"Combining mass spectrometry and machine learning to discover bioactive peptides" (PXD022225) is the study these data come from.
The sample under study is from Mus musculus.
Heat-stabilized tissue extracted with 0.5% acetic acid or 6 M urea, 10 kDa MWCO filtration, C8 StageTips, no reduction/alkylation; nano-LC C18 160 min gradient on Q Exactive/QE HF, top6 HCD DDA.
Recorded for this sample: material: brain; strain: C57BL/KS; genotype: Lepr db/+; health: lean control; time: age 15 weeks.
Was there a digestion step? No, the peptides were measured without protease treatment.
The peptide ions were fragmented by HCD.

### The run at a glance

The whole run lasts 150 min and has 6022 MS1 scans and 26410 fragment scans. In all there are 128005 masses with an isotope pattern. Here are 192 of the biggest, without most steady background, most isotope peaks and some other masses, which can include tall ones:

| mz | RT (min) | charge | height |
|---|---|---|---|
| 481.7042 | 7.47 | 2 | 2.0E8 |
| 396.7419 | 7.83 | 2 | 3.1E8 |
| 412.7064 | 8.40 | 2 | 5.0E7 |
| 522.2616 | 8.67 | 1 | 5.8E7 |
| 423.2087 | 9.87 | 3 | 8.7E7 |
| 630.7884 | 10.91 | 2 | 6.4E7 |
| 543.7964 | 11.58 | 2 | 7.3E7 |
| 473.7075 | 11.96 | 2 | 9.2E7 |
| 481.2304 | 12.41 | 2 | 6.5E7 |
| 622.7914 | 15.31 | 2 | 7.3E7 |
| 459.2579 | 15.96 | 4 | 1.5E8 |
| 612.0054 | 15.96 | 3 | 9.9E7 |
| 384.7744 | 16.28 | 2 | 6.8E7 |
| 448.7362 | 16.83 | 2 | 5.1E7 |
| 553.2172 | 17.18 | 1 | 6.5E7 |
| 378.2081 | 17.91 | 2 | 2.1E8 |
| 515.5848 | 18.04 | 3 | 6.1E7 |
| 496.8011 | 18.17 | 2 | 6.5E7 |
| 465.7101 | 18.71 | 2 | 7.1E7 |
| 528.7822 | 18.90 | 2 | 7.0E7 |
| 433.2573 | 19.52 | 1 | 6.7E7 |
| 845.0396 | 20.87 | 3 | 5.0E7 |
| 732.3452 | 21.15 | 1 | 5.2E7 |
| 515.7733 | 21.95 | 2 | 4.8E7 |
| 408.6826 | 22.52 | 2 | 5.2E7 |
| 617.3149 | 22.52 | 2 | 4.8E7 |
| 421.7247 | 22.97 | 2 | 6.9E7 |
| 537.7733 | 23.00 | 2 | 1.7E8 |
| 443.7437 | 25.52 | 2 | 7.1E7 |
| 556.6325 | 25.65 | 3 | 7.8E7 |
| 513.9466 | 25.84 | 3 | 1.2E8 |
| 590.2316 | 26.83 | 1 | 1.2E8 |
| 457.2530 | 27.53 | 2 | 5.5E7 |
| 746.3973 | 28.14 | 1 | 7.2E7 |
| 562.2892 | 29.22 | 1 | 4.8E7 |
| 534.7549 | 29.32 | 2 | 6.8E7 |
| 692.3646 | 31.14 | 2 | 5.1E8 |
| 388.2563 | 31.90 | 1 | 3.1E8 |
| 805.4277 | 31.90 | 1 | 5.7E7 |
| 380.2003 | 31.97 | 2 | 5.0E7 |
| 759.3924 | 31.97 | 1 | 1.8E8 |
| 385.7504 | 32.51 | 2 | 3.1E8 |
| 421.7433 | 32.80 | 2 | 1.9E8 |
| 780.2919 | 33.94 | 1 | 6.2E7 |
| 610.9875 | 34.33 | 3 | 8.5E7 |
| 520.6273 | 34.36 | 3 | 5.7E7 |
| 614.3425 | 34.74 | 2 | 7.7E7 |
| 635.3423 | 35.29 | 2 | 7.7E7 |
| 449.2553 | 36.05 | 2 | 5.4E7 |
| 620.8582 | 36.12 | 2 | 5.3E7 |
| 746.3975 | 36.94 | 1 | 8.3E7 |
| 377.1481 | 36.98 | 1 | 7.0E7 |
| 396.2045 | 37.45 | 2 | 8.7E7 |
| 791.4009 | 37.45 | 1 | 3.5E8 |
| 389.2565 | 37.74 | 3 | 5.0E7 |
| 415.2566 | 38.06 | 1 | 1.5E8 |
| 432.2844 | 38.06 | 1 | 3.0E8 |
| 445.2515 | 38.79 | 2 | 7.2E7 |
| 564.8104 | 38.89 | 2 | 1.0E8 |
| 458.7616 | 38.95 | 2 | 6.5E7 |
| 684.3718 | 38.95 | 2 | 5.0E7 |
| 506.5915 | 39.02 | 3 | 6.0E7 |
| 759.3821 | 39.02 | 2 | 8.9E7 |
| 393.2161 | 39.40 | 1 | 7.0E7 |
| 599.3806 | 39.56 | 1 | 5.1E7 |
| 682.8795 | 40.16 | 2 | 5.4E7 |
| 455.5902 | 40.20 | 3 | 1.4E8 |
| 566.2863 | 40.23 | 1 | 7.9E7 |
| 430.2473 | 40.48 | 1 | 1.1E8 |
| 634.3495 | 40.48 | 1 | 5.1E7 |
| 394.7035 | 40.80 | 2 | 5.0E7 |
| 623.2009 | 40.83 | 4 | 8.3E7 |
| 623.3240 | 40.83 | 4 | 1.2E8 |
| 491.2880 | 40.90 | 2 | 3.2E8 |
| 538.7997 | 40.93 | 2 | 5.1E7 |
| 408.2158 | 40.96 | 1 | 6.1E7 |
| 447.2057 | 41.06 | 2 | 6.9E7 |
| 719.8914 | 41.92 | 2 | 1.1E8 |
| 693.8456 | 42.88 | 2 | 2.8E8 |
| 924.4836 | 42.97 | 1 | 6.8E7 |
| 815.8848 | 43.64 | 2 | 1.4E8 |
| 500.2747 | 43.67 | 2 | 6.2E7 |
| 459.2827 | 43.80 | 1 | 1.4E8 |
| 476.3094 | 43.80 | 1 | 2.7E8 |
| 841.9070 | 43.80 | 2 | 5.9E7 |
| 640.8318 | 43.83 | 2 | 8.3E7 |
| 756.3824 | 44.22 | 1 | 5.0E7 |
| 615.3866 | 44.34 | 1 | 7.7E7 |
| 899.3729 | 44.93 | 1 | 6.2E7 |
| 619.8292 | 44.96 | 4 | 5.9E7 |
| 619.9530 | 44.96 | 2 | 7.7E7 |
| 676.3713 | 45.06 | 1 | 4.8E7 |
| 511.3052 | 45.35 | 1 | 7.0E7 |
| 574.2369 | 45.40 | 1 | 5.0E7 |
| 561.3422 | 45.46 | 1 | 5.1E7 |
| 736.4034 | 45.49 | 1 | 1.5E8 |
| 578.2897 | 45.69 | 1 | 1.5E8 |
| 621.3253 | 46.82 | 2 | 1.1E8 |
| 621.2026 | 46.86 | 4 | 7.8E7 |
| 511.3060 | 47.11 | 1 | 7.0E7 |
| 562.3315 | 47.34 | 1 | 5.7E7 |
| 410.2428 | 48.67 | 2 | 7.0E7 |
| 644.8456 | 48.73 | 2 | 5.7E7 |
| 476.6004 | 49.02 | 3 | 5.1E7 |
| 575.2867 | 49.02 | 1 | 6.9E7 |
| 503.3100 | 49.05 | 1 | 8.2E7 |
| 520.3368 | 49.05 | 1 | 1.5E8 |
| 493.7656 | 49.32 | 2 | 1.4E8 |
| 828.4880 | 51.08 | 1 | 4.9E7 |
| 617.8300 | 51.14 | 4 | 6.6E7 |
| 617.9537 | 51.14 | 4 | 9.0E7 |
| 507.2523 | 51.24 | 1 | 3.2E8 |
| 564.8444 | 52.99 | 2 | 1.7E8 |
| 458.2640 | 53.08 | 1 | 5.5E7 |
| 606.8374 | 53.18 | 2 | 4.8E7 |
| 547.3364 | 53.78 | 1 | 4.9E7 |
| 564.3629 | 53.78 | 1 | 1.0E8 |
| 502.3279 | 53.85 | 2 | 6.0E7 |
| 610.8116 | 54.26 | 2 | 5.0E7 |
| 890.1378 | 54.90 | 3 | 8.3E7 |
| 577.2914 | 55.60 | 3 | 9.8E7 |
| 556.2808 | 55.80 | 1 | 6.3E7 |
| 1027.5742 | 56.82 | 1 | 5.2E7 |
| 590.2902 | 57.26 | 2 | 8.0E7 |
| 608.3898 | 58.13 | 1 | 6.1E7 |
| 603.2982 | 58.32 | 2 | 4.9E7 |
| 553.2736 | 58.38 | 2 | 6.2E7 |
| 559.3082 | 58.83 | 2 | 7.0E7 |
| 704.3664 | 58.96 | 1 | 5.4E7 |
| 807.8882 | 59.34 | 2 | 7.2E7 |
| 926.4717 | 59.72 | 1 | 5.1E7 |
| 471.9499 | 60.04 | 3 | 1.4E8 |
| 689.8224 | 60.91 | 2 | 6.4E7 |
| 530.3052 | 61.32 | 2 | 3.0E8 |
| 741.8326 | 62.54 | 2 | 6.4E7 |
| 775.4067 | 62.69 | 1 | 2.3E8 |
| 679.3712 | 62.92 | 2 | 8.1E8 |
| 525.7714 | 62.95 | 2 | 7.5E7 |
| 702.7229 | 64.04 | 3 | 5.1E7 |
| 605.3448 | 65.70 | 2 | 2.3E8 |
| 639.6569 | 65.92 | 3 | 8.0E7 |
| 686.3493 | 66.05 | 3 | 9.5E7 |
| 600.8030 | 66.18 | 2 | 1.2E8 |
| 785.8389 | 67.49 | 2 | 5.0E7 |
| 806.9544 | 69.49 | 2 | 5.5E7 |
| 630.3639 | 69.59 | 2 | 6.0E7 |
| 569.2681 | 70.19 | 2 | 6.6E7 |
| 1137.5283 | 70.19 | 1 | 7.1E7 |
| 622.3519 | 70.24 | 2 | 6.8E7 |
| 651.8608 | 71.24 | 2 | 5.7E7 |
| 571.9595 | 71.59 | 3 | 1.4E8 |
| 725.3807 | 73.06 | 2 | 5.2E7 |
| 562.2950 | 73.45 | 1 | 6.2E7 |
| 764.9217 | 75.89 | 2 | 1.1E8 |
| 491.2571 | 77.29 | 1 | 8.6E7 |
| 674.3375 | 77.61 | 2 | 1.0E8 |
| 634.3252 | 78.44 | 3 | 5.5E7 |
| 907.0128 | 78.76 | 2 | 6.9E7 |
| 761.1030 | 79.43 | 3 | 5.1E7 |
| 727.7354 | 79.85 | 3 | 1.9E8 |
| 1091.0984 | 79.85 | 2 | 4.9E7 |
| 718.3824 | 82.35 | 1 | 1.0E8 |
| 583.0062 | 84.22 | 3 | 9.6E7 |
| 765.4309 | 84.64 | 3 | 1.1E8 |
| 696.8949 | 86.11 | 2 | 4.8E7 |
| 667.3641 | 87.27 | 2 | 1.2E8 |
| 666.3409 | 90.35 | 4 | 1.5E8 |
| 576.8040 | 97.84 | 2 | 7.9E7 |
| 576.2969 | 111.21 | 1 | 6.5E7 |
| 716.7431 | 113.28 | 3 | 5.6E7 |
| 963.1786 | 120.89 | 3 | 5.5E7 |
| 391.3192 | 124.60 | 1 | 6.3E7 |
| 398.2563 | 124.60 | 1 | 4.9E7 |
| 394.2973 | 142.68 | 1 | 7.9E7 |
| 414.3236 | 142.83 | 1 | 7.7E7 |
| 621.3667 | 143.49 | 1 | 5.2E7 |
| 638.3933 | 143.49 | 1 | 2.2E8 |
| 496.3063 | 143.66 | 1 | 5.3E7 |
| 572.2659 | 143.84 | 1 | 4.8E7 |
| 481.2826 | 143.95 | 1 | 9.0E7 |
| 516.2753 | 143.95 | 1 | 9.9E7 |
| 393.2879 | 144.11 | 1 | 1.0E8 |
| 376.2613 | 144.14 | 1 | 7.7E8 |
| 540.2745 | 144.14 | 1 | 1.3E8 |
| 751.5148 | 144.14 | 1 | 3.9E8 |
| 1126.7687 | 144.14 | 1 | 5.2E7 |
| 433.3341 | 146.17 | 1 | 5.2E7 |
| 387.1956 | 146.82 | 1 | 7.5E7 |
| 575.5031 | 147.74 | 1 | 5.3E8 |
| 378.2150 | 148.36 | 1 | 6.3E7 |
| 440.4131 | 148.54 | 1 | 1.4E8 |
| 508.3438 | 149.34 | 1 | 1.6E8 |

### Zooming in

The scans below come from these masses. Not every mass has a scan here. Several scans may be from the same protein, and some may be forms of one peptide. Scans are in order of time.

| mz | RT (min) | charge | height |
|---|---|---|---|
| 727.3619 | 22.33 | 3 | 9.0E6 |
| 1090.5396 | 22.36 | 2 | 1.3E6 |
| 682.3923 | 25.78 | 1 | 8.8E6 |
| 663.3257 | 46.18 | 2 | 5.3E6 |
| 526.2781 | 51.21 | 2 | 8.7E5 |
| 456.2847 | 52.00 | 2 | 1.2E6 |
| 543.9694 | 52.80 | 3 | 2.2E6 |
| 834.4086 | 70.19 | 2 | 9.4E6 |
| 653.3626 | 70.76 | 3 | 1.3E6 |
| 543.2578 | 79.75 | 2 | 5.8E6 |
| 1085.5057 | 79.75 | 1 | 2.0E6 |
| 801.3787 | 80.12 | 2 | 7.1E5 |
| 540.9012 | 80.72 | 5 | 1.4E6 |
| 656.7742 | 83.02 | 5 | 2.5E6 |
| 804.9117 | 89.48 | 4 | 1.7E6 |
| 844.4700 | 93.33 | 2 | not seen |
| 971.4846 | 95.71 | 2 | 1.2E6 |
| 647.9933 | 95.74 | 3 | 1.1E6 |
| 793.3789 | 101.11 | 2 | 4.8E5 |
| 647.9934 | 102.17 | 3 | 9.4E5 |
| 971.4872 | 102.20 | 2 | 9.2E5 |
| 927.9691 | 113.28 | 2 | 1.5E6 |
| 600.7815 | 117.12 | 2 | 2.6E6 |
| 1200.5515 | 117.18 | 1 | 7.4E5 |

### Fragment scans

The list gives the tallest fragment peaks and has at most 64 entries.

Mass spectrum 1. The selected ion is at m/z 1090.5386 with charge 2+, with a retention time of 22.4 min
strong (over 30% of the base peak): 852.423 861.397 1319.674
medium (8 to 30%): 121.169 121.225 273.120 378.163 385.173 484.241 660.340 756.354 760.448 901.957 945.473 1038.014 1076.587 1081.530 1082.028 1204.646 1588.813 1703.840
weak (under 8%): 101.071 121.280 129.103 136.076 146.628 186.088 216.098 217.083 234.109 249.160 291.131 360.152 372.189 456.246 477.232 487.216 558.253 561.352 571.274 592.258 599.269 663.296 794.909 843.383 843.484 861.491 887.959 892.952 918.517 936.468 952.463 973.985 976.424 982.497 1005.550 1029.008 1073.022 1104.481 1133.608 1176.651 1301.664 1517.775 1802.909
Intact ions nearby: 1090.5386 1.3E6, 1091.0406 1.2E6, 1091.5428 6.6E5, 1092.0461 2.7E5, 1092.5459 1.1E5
Matched peaks: 101.071 [Q immonium] | 136.076 [Y immonium] | 186.088 [GQ internal] | 216.098 [y2-H2O+] | 217.083 [y2-NH3+] | 234.109 [y2+] | 249.160 [a2+] | 273.120 [y3-H2O+] | 291.131 [y3+] | 360.152 [y4-H2O+] | 372.189 [VSGQ internal] | 378.163 [y4+] | 385.173 [ADPT internal] | 477.232 [y5+] | 484.241 [PTADV internal] | 561.352 [b4+] | 571.274 [PTADVS internal] | 592.258 [y6+] | 660.340 [b13++] | 663.296 [y7+] | 760.448 [b6+] | 794.909 [b16++] | 843.383 [y9-H2O+] | 843.484 [b7-H2O+] | 852.423 [b17++] | 861.397 [y9+] | 861.491 [b7+] | 892.952 [b18-H2O++] | 901.957 [b18++] | 918.517 [b8+] | 936.468 [b19-H2O++] | 945.473 [b19++] | 952.463 [y20++] | 973.985 [b20++] | 976.424 [y10+] | 1005.550 [b9+] | 1029.008 [b21-H2O++] | 1038.014 [b21++] | 1076.587 [b10+] | 1081.530 [p-H2O++] | 1082.028 [p-NH3++] | 1104.481 [y12+] | 1133.608 [b11+] | 1176.651 [a12+] | 1204.646 [b12+] | 1301.664 [b13-H2O+] | 1319.674 [b13+] | 1517.775 [b15+] | 1588.813 [b16+] | 1703.840 [b17+] | 1802.909 [b18+]
Candidates, best first:
  YIKRAQTGSAGADPTADVSGQS [very high, 99%]

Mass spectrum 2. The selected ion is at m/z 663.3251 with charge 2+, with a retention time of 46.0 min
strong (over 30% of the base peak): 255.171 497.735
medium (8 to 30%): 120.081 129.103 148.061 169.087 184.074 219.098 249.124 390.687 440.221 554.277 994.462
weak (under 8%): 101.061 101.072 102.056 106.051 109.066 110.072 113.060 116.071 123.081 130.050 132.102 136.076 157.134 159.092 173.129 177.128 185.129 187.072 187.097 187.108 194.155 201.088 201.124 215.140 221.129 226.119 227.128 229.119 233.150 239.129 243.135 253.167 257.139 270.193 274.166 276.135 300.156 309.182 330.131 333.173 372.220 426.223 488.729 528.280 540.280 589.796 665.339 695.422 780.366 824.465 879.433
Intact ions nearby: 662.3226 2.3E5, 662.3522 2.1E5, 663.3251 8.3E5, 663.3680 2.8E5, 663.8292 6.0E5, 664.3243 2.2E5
Matched peaks: 102.056 [E immonium] | 120.081 [F immonium] | 201.088 [y2-H2O+] | 219.098 [y2+] | 300.156 [b3+] | 528.280 [y5-H2O+] | 780.366 [b7+] | 879.433 [b8+] | 994.462 [b9+]
Candidates, best first:
  LGEDFFAVDLEA [high, 90%]

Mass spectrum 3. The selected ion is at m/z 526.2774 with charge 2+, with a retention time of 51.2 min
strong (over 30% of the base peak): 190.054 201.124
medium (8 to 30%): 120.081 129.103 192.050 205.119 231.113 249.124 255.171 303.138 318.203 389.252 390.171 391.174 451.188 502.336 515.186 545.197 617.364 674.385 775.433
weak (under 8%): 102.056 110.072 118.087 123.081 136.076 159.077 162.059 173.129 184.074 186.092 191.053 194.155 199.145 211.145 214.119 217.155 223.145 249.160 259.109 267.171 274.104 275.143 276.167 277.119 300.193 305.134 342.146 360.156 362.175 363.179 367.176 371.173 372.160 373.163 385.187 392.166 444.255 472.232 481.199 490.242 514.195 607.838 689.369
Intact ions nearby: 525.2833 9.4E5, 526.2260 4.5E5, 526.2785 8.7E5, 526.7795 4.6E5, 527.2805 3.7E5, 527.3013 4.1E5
Matched peaks: 102.056 [a1+] | 120.081 [F immonium] | 249.124 [a2+] | 259.109 [b2-H2O+] | 276.167 [y2+] | 277.119 [b2+] | 360.156 [b3-H2O+] | 389.252 [y3+] | 502.336 [y4+] | 617.364 [y5+] | 674.385 [y6+] | 775.433 [y7+]
Candidates, best first:
  EFTGDILRT [very high, 99%]

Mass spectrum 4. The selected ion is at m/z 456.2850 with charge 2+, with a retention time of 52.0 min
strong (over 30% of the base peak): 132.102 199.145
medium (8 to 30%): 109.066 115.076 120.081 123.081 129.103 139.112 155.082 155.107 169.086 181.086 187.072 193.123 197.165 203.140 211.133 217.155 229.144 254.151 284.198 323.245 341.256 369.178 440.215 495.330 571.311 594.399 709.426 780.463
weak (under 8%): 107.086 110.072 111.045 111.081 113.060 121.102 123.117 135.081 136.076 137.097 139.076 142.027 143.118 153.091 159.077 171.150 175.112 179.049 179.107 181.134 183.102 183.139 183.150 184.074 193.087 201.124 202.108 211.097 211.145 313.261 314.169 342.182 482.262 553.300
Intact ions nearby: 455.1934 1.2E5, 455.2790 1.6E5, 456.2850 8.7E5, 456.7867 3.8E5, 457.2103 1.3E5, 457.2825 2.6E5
Matched peaks: none made
Candidates, best first: none found

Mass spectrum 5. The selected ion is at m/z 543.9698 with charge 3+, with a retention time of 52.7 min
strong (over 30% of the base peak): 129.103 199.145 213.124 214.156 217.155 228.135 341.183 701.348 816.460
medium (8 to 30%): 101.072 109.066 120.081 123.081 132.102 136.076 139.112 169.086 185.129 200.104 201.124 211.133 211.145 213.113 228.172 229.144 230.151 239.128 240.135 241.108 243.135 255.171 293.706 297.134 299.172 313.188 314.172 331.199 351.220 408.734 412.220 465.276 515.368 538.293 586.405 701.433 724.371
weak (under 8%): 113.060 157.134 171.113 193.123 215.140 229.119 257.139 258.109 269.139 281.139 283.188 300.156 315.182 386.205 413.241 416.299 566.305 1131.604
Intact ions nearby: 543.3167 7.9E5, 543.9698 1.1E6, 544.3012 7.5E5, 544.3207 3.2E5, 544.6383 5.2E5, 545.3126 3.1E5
Matched peaks: 101.072 [Q immonium] | 132.102 [y1+] | 230.151 [a2+] | 240.135 [b2-H2O+] | 293.706 [y5++] | 351.220 [y6++] | 386.205 [b3+] | 408.734 [y7++] | 416.299 [y3+] | 465.276 [y8++] | 515.368 [y4+] | 538.293 [p-NH3+++] | 566.305 [y10++] | 586.405 [y5+] | 701.348 [b6+] | 701.433 [y6+] | 816.460 [y7+] | 1131.604 [y10+]
Candidates, best first:
  KEQISDIDDAVRKL [very high, 99%]

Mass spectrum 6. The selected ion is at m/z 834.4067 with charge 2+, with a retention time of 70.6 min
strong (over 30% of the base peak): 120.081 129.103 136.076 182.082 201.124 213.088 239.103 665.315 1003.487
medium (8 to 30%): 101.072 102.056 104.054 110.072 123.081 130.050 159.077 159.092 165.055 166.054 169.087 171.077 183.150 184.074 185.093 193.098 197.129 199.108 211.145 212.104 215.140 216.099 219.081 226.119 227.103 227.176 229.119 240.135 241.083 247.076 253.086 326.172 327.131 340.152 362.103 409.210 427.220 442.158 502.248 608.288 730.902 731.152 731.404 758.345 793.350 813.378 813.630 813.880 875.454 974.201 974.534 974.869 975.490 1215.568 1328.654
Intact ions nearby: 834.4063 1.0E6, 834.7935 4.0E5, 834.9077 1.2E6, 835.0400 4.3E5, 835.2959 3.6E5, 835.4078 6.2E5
Matched peaks: 110.072 [H immonium] | 136.076 [Y immonium] | 182.082 [y1+] | 212.104 [b2+] | 239.103 [y2+] | 326.172 [IPD internal] | 327.131 [b3+] | 340.152 [y3+] | 427.220 [PDLT internal] | 442.158 [b4+] | 502.248 [b9++] | 608.288 [b11++] | 665.315 [y6+] | 793.350 [b7+] | 875.454 [y8+] | 975.490 [a9+] | 1003.487 [b9+] | 1215.568 [b11+] | 1328.654 [b12+]
Candidates, best first:
  PNDDITHPIPDLTGY [very high, 99%]

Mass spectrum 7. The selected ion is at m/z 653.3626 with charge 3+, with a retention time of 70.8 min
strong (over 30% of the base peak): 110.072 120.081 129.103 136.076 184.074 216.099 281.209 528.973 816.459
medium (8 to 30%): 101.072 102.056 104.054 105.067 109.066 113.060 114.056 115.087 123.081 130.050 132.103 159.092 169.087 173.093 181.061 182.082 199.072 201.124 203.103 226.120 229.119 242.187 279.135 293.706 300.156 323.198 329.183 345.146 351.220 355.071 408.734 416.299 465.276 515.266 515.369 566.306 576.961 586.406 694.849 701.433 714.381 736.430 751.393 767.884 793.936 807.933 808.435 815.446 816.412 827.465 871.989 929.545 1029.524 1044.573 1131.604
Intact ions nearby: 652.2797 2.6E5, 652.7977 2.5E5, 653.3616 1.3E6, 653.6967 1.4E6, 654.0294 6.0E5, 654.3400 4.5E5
Against scan 5, the neutral mass is about 328.18 Da heavier. Recurring here: scan 5's y5++, y6+, y6++, y7+, y7++, y8++, y10+ and y10++. Moved by the same mass: that scan's b3+ to 714.381 (b6+ here), b6+ to 1029.524 (b9+ here).
Matched peaks: 101.072 [Q immonium] | 102.056 [E immonium] | 132.103 [y1+] | 199.072 [b2-NH3+] | 216.099 [b2+] | 242.187 [y2-H2O+] | 293.706 [y5++] | 329.183 [b3+] | 351.220 [y6++] | 408.734 [y7++] | 416.299 [y3+] | 465.276 [y8++] | 515.266 [b9++] | 515.369 [y4+] | 566.306 [y10++] | 586.406 [y5+] | 701.433 [y6+] | 714.381 [b6+] | 751.393 [y13++] | 815.446 [y14++] | 816.459 [y7+] | 827.465 [b7+] | 871.989 [y15++] | 929.545 [y8+] | 1029.524 [b9+] | 1044.573 [y9+] | 1131.604 [y10+]
Candidates, best first:
  SQLKEQISDIDDAVRKL [very high, 99%]

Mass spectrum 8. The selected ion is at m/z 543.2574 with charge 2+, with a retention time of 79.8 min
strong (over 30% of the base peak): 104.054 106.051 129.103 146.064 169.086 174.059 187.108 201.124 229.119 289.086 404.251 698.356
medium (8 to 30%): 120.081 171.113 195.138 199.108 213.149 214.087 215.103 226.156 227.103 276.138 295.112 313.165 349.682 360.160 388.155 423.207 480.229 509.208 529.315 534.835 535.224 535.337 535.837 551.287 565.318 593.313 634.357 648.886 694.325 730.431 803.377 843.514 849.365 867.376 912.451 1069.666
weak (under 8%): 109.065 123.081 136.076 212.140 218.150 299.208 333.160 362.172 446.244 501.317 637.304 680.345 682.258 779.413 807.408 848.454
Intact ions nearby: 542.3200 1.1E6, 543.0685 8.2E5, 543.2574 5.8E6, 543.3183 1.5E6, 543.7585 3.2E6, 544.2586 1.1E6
Matched peaks: 104.054 [M immonium] | 106.051 [y1+] | 120.081 [F immonium] | 146.064 [a1+] | 171.113 [GL internal] | 174.059 [b1+] | 187.108 [DV-CO internal] | 201.124 [y2-H2O+] | 215.103 [DV internal] | 276.138 [M(ox)K internal] | 289.086 [b2+] | 295.112 [FM(ox) internal] | 299.208 [KGL internal] | 333.160 [M(ox)KG internal] | 349.682 [y6++] | 360.160 [a3+] | 362.172 [DVF internal] | 388.155 [b3+] | 404.251 [y4+] | 423.207 [FM(ox)K internal] | 446.244 [M(ox)KGL internal] | 480.229 [FM(ox)KG internal] | 509.208 [DVFM(ox) internal] | 535.224 [b4+] | 551.287 [y5+] | 634.357 [y6-CH4SO+] | 680.345 [y6-H2O+] | 682.258 [b5+] | 698.356 [y6+] | 779.413 [y7-H2O+] | 803.377 [b7-CH4SO+] | 848.454 [y8-CH4SO+] | 849.365 [b7-H2O+] | 867.376 [b7+] | 912.451 [y8+]
Candidates, best first:
  (ac)-MDVFM(ox)KGLS [very high, 99%]

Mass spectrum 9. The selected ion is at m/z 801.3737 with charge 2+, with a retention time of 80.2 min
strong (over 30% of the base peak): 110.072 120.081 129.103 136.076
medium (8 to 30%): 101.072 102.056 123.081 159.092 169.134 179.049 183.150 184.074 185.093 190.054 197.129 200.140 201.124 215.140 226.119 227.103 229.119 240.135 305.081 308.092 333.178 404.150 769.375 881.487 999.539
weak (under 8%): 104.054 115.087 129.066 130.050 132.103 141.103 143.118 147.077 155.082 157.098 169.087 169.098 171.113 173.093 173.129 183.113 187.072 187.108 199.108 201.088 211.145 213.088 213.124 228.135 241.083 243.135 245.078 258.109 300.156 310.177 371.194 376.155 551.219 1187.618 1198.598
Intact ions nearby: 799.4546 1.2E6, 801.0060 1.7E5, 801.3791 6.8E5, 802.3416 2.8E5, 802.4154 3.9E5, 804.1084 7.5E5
Matched peaks: 102.056 [E immonium] | 104.054 [M immonium] | 120.081 [F immonium] | 187.072 [y2-H2O+] | 190.054 [b1+] | 241.083 [b2-CH4SO+] | 305.081 [b2+] | 333.178 [y3+] | 376.155 [a3+] | 404.150 [b3+] | 551.219 [b4+] | 769.375 [p-CH4SO++] | 1198.598 [y11+]
Candidates, best first:
  (ac)-M(ox)DVFMKGLSMAKEG [high, 90%]

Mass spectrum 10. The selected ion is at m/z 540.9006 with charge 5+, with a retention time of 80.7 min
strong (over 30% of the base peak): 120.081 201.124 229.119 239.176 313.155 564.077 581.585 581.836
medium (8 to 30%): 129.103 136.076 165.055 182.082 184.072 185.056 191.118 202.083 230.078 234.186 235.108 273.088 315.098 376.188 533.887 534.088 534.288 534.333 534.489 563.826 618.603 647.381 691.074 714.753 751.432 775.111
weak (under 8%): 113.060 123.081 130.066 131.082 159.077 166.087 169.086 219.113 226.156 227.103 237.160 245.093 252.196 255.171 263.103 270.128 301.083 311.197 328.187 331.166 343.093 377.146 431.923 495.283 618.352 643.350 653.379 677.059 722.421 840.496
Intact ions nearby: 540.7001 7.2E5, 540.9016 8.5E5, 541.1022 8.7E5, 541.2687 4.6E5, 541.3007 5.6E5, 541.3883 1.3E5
Matched peaks: none made
Candidates, best first: unidentified

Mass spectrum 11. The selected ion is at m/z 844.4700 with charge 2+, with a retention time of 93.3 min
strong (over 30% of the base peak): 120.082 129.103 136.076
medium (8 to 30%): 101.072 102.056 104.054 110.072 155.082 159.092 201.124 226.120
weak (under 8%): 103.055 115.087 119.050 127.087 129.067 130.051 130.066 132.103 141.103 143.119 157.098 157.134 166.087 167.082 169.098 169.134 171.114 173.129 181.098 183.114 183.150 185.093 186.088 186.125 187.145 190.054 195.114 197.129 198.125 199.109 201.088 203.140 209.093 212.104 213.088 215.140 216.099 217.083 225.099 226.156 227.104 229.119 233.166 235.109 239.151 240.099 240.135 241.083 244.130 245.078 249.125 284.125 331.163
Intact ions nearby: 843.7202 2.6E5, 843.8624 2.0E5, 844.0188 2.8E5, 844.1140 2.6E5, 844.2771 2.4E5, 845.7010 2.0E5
Matched peaks: none made
Candidates, best first: unidentified

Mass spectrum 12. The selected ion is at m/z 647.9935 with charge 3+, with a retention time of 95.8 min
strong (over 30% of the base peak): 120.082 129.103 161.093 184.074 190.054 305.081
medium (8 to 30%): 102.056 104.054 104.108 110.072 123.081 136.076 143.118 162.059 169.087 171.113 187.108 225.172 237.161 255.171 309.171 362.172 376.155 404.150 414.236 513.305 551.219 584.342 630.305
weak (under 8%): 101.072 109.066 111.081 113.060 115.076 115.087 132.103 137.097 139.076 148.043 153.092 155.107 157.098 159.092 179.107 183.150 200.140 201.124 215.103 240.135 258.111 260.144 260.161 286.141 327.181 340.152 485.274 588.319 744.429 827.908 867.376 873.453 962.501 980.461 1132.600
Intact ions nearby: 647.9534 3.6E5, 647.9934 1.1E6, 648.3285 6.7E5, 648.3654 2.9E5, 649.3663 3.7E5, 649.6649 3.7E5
Relative to scan 9, the neutral mass is about 340.23 Da heavier. Shared peaks include that scan's b1+, b2+, b3+ and b4+.
Matched peaks: 102.056 [E immonium] | 104.054 [M immonium] | 120.082 [F immonium] | 161.093 [y2+] | 162.059 [a1+] | 190.054 [b1+] | 260.161 [y3+] | 286.141 [EGV internal] | 305.081 [b2+] | 340.152 [b3-CH4SO+] | 362.172 [DVF internal] | 376.155 [a3+] | 404.150 [b3+] | 414.236 [KEGV internal] | 551.219 [b4+] | 744.429 [y8+] | 867.376 [b7+] | 962.501 [y10+] | 980.461 [b8+] | 1132.600 [y12+]
Candidates, best first:
  (ac)-M(ox)DVFMKGLSMAKEGVVAA [very high, 99%]

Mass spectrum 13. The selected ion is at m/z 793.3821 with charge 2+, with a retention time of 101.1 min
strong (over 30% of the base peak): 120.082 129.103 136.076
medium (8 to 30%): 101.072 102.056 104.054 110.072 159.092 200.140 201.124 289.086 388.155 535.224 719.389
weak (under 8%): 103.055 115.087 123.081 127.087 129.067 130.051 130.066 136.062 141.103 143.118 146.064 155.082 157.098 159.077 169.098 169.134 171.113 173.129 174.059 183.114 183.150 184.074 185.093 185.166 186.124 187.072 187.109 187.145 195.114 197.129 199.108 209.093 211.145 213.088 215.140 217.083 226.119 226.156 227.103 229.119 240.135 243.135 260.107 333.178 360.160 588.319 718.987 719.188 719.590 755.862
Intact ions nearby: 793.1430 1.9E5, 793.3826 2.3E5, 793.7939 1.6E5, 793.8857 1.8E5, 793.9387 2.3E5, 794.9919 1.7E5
Against scan 8, the neutral mass is about 500.25 Da heavier. The peaks in common include scan 8's b1+, b2+, b3+ and b4+.
Matched peaks: 102.056 [E immonium] | 104.054 [M immonium] | 120.082 [F immonium] | 146.064 [a1+] | 174.059 [b1+] | 187.072 [y2-H2O+] | 289.086 [b2+] | 333.178 [y3+] | 360.160 [a3+] | 388.155 [b3+] | 535.224 [b4+] | 755.862 [b13++]
Candidates, best first:
  (ac)-MDVFMKGLSMAKEG [high, 90%]

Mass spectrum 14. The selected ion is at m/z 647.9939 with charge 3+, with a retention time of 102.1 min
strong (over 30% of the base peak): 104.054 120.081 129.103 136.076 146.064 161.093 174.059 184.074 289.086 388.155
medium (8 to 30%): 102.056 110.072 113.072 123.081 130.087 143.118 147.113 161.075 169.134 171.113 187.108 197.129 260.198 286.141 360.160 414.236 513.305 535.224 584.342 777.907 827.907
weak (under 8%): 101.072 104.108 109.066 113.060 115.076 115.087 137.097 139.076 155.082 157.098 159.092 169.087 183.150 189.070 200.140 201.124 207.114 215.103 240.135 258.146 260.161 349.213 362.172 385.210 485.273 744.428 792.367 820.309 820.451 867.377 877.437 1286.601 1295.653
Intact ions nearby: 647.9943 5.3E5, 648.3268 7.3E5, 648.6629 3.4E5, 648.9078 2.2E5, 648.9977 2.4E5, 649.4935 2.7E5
The same precursor as scan 12, but 6 min later. A modification may sit on another residue here, which would move the fragments between the two sites. Recurring here: scan 12's b7+, y2+, y3+ and y8+.
Matched peaks: 102.056 [E immonium] | 104.054 [M immonium] | 120.081 [F immonium] | 146.064 [a1+] | 161.093 [y2+] | 174.059 [b1+] | 240.135 [GLS-H2O internal] | 258.146 [GLS internal] | 260.161 [y3+] | 286.141 [EGV internal] | 289.086 [b2+] | 360.160 [a3+] | 362.172 [DVF internal] | 385.210 [EGVV internal] | 388.155 [b3+] | 414.236 [KEGV internal] | 535.224 [b4+] | 744.428 [y8+] | 777.907 [y15++] | 792.367 [b14++] | 867.377 [b7+]
Candidates, best first:
  (ac)-MDVFM(ox)KGLSMAKEGVVAA [high, 85%]
  (ac)-MDVFMKGLSM(ox)AKEGVVAA [very low, 10%]

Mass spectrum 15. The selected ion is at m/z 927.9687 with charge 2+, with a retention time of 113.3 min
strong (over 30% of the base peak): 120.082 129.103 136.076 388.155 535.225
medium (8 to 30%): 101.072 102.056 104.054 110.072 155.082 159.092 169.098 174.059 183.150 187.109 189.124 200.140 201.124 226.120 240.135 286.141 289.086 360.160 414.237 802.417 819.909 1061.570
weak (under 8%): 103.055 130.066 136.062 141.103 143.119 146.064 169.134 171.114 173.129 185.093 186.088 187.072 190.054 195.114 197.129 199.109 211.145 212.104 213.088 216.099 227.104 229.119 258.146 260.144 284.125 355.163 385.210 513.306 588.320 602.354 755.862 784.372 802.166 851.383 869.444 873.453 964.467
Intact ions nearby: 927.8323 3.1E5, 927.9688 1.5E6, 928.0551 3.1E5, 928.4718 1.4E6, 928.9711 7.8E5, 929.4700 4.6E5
Compared with scan 13, this peptide measures about 269.17 Da heavier. Shared peaks include that scan's b1+, b2+, b3+, b4+ and b13++. Shifted by that mass: scan 13's y3+ to 602.354 (y6+ here).
Matched peaks: 102.056 [E immonium] | 104.054 [M immonium] | 120.082 [F immonium] | 146.064 [a1+] | 171.114 [y2-H2O+] | 174.059 [b1+] | 189.124 [y2+] | 240.135 [GLS-H2O internal] | 258.146 [GLS internal] | 286.141 [EGV internal] | 289.086 [b2+] | 360.160 [a3+] | 385.210 [EGVV internal] | 388.155 [b3+] | 414.237 [KEGV internal] | 535.225 [b4+] | 602.354 [y6+] | 755.862 [b13++] | 784.372 [b14++] | 851.383 [b7+] | 873.453 [y9-H2O+] | 964.467 [b8+] | 1061.570 [y11+]
Candidates, best first:
  (ac)-MDVFMKGLSMAKEGVVA [very high, 99%]

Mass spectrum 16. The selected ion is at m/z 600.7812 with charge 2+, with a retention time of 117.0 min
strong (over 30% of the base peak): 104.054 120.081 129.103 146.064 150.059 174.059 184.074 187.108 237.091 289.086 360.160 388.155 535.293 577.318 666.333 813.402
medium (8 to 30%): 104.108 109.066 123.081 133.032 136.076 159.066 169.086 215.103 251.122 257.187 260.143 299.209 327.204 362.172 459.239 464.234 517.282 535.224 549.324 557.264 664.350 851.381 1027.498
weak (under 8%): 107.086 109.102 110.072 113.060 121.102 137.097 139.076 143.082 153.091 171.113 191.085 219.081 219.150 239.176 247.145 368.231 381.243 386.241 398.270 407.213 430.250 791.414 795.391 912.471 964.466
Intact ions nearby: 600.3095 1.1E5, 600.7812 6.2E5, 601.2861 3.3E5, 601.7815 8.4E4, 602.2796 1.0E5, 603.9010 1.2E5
Compared with scan 13, the neutral mass is about 385.20 Da lighter. Shared peaks include scan 13's b1+, b2+, b3+ and b4+.
Matched peaks: 104.054 [M immonium] | 120.081 [F immonium] | 146.064 [a1+] | 150.059 [y1+] | 171.113 [GL internal] | 174.059 [b1+] | 187.108 [DV-CO internal] | 215.103 [DV internal] | 219.081 [y2-H2O+] | 219.150 [VF-CO internal] | 237.091 [y2+] | 247.145 [VF internal] | 260.143 [MK internal] | 289.086 [b2+] | 299.209 [KGL internal] | 360.160 [a3+] | 362.172 [DVF internal] | 386.241 [KGLS internal] | 388.155 [b3+] | 407.213 [FMK internal] | 430.250 [MKGL internal] | 464.234 [FMKG internal] | 517.282 [y5-H2O+] | 535.224 [b4+] | 535.293 [y5+] | 666.333 [y6+] | 795.391 [y7-H2O+] | 813.402 [y7+] | 851.381 [b7+] | 912.471 [y8+] | 964.466 [b8+] | 1027.498 [y9+]
Candidates, best first:
  (ac)-MDVFMKGLSM [very high, 99%]

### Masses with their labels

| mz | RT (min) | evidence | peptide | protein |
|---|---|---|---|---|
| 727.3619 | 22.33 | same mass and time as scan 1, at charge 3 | YIKRAQTGSAGADPTADVSGQS | Clasp2 |
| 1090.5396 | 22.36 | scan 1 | YIKRAQTGSAGADPTADVSGQS | Clasp2 |
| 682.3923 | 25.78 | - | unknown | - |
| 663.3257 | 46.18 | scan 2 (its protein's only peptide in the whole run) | LGEDFFAVDLEA | Pdcl (rests on one peptide) |
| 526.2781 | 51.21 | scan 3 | EFTGDILRT | Atp6v1b2 (or a close relative) |
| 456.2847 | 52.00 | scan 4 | unknown | - |
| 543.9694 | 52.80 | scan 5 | KEQISDIDDAVRKL | Sub1 |
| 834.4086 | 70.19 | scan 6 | PNDDITHPIPDLTGY | Atp6v1b2 |
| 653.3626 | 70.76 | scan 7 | SQLKEQISDIDDAVRKL | Sub1 |
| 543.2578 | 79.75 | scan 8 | (ac)-MDVFM(ox)KGLS | Sncb (or a close relative) |
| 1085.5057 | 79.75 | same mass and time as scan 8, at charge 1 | (ac)-MDVFM(ox)KGLS | Sncb (or a close relative) |
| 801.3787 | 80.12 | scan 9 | (ac)-M(ox)DVFMKGLSMAKEG | Sncb |
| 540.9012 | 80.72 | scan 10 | unknown | - |
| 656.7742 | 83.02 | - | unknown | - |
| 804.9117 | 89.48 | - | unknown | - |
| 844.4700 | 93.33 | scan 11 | unknown | - |
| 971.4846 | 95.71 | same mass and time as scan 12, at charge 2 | (ac)-M(ox)DVFMKGLSMAKEGVVAA | Sncb |
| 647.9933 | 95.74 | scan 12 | (ac)-M(ox)DVFMKGLSMAKEGVVAA | Sncb |
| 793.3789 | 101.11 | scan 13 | (ac)-MDVFMKGLSMAKEG | Sncb |
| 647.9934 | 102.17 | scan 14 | (ac)-MDVFM(ox)KGLSMAKEGVVAA (site uncertain) | Sncb |
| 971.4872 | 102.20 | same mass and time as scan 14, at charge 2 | (ac)-MDVFM(ox)KGLSMAKEGVVAA (site uncertain) | Sncb |
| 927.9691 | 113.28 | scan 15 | (ac)-MDVFMKGLSMAKEGVVA | Sncb |
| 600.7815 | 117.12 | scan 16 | (ac)-MDVFMKGLSM | Sncb |
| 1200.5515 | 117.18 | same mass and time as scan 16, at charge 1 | (ac)-MDVFMKGLSM | Sncb |

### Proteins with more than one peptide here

- Scans 3 and 6: 2 peptides of V-type proton ATPase subunit B, brain isoform (Atp6v1b2, P62814). These scans cover residues 113-121 and 357-371 of its 511 residues. 1 of the peptides could also come from a close relative.
- Scans 5 and 7: 2 peptides of Activated RNA polymerase II transcriptional coactivator p15 (Sub1, P11031). These scans cover residues 111-127 of its 127 residues.
- Scans 8, 9, 12, 13, 14, 15 and 16: 5 peptides of Beta-synuclein (Sncb, Q91ZZ3). These scans cover residues 1-18 of its 133 residues. 1 of the peptides could also come from a close relative.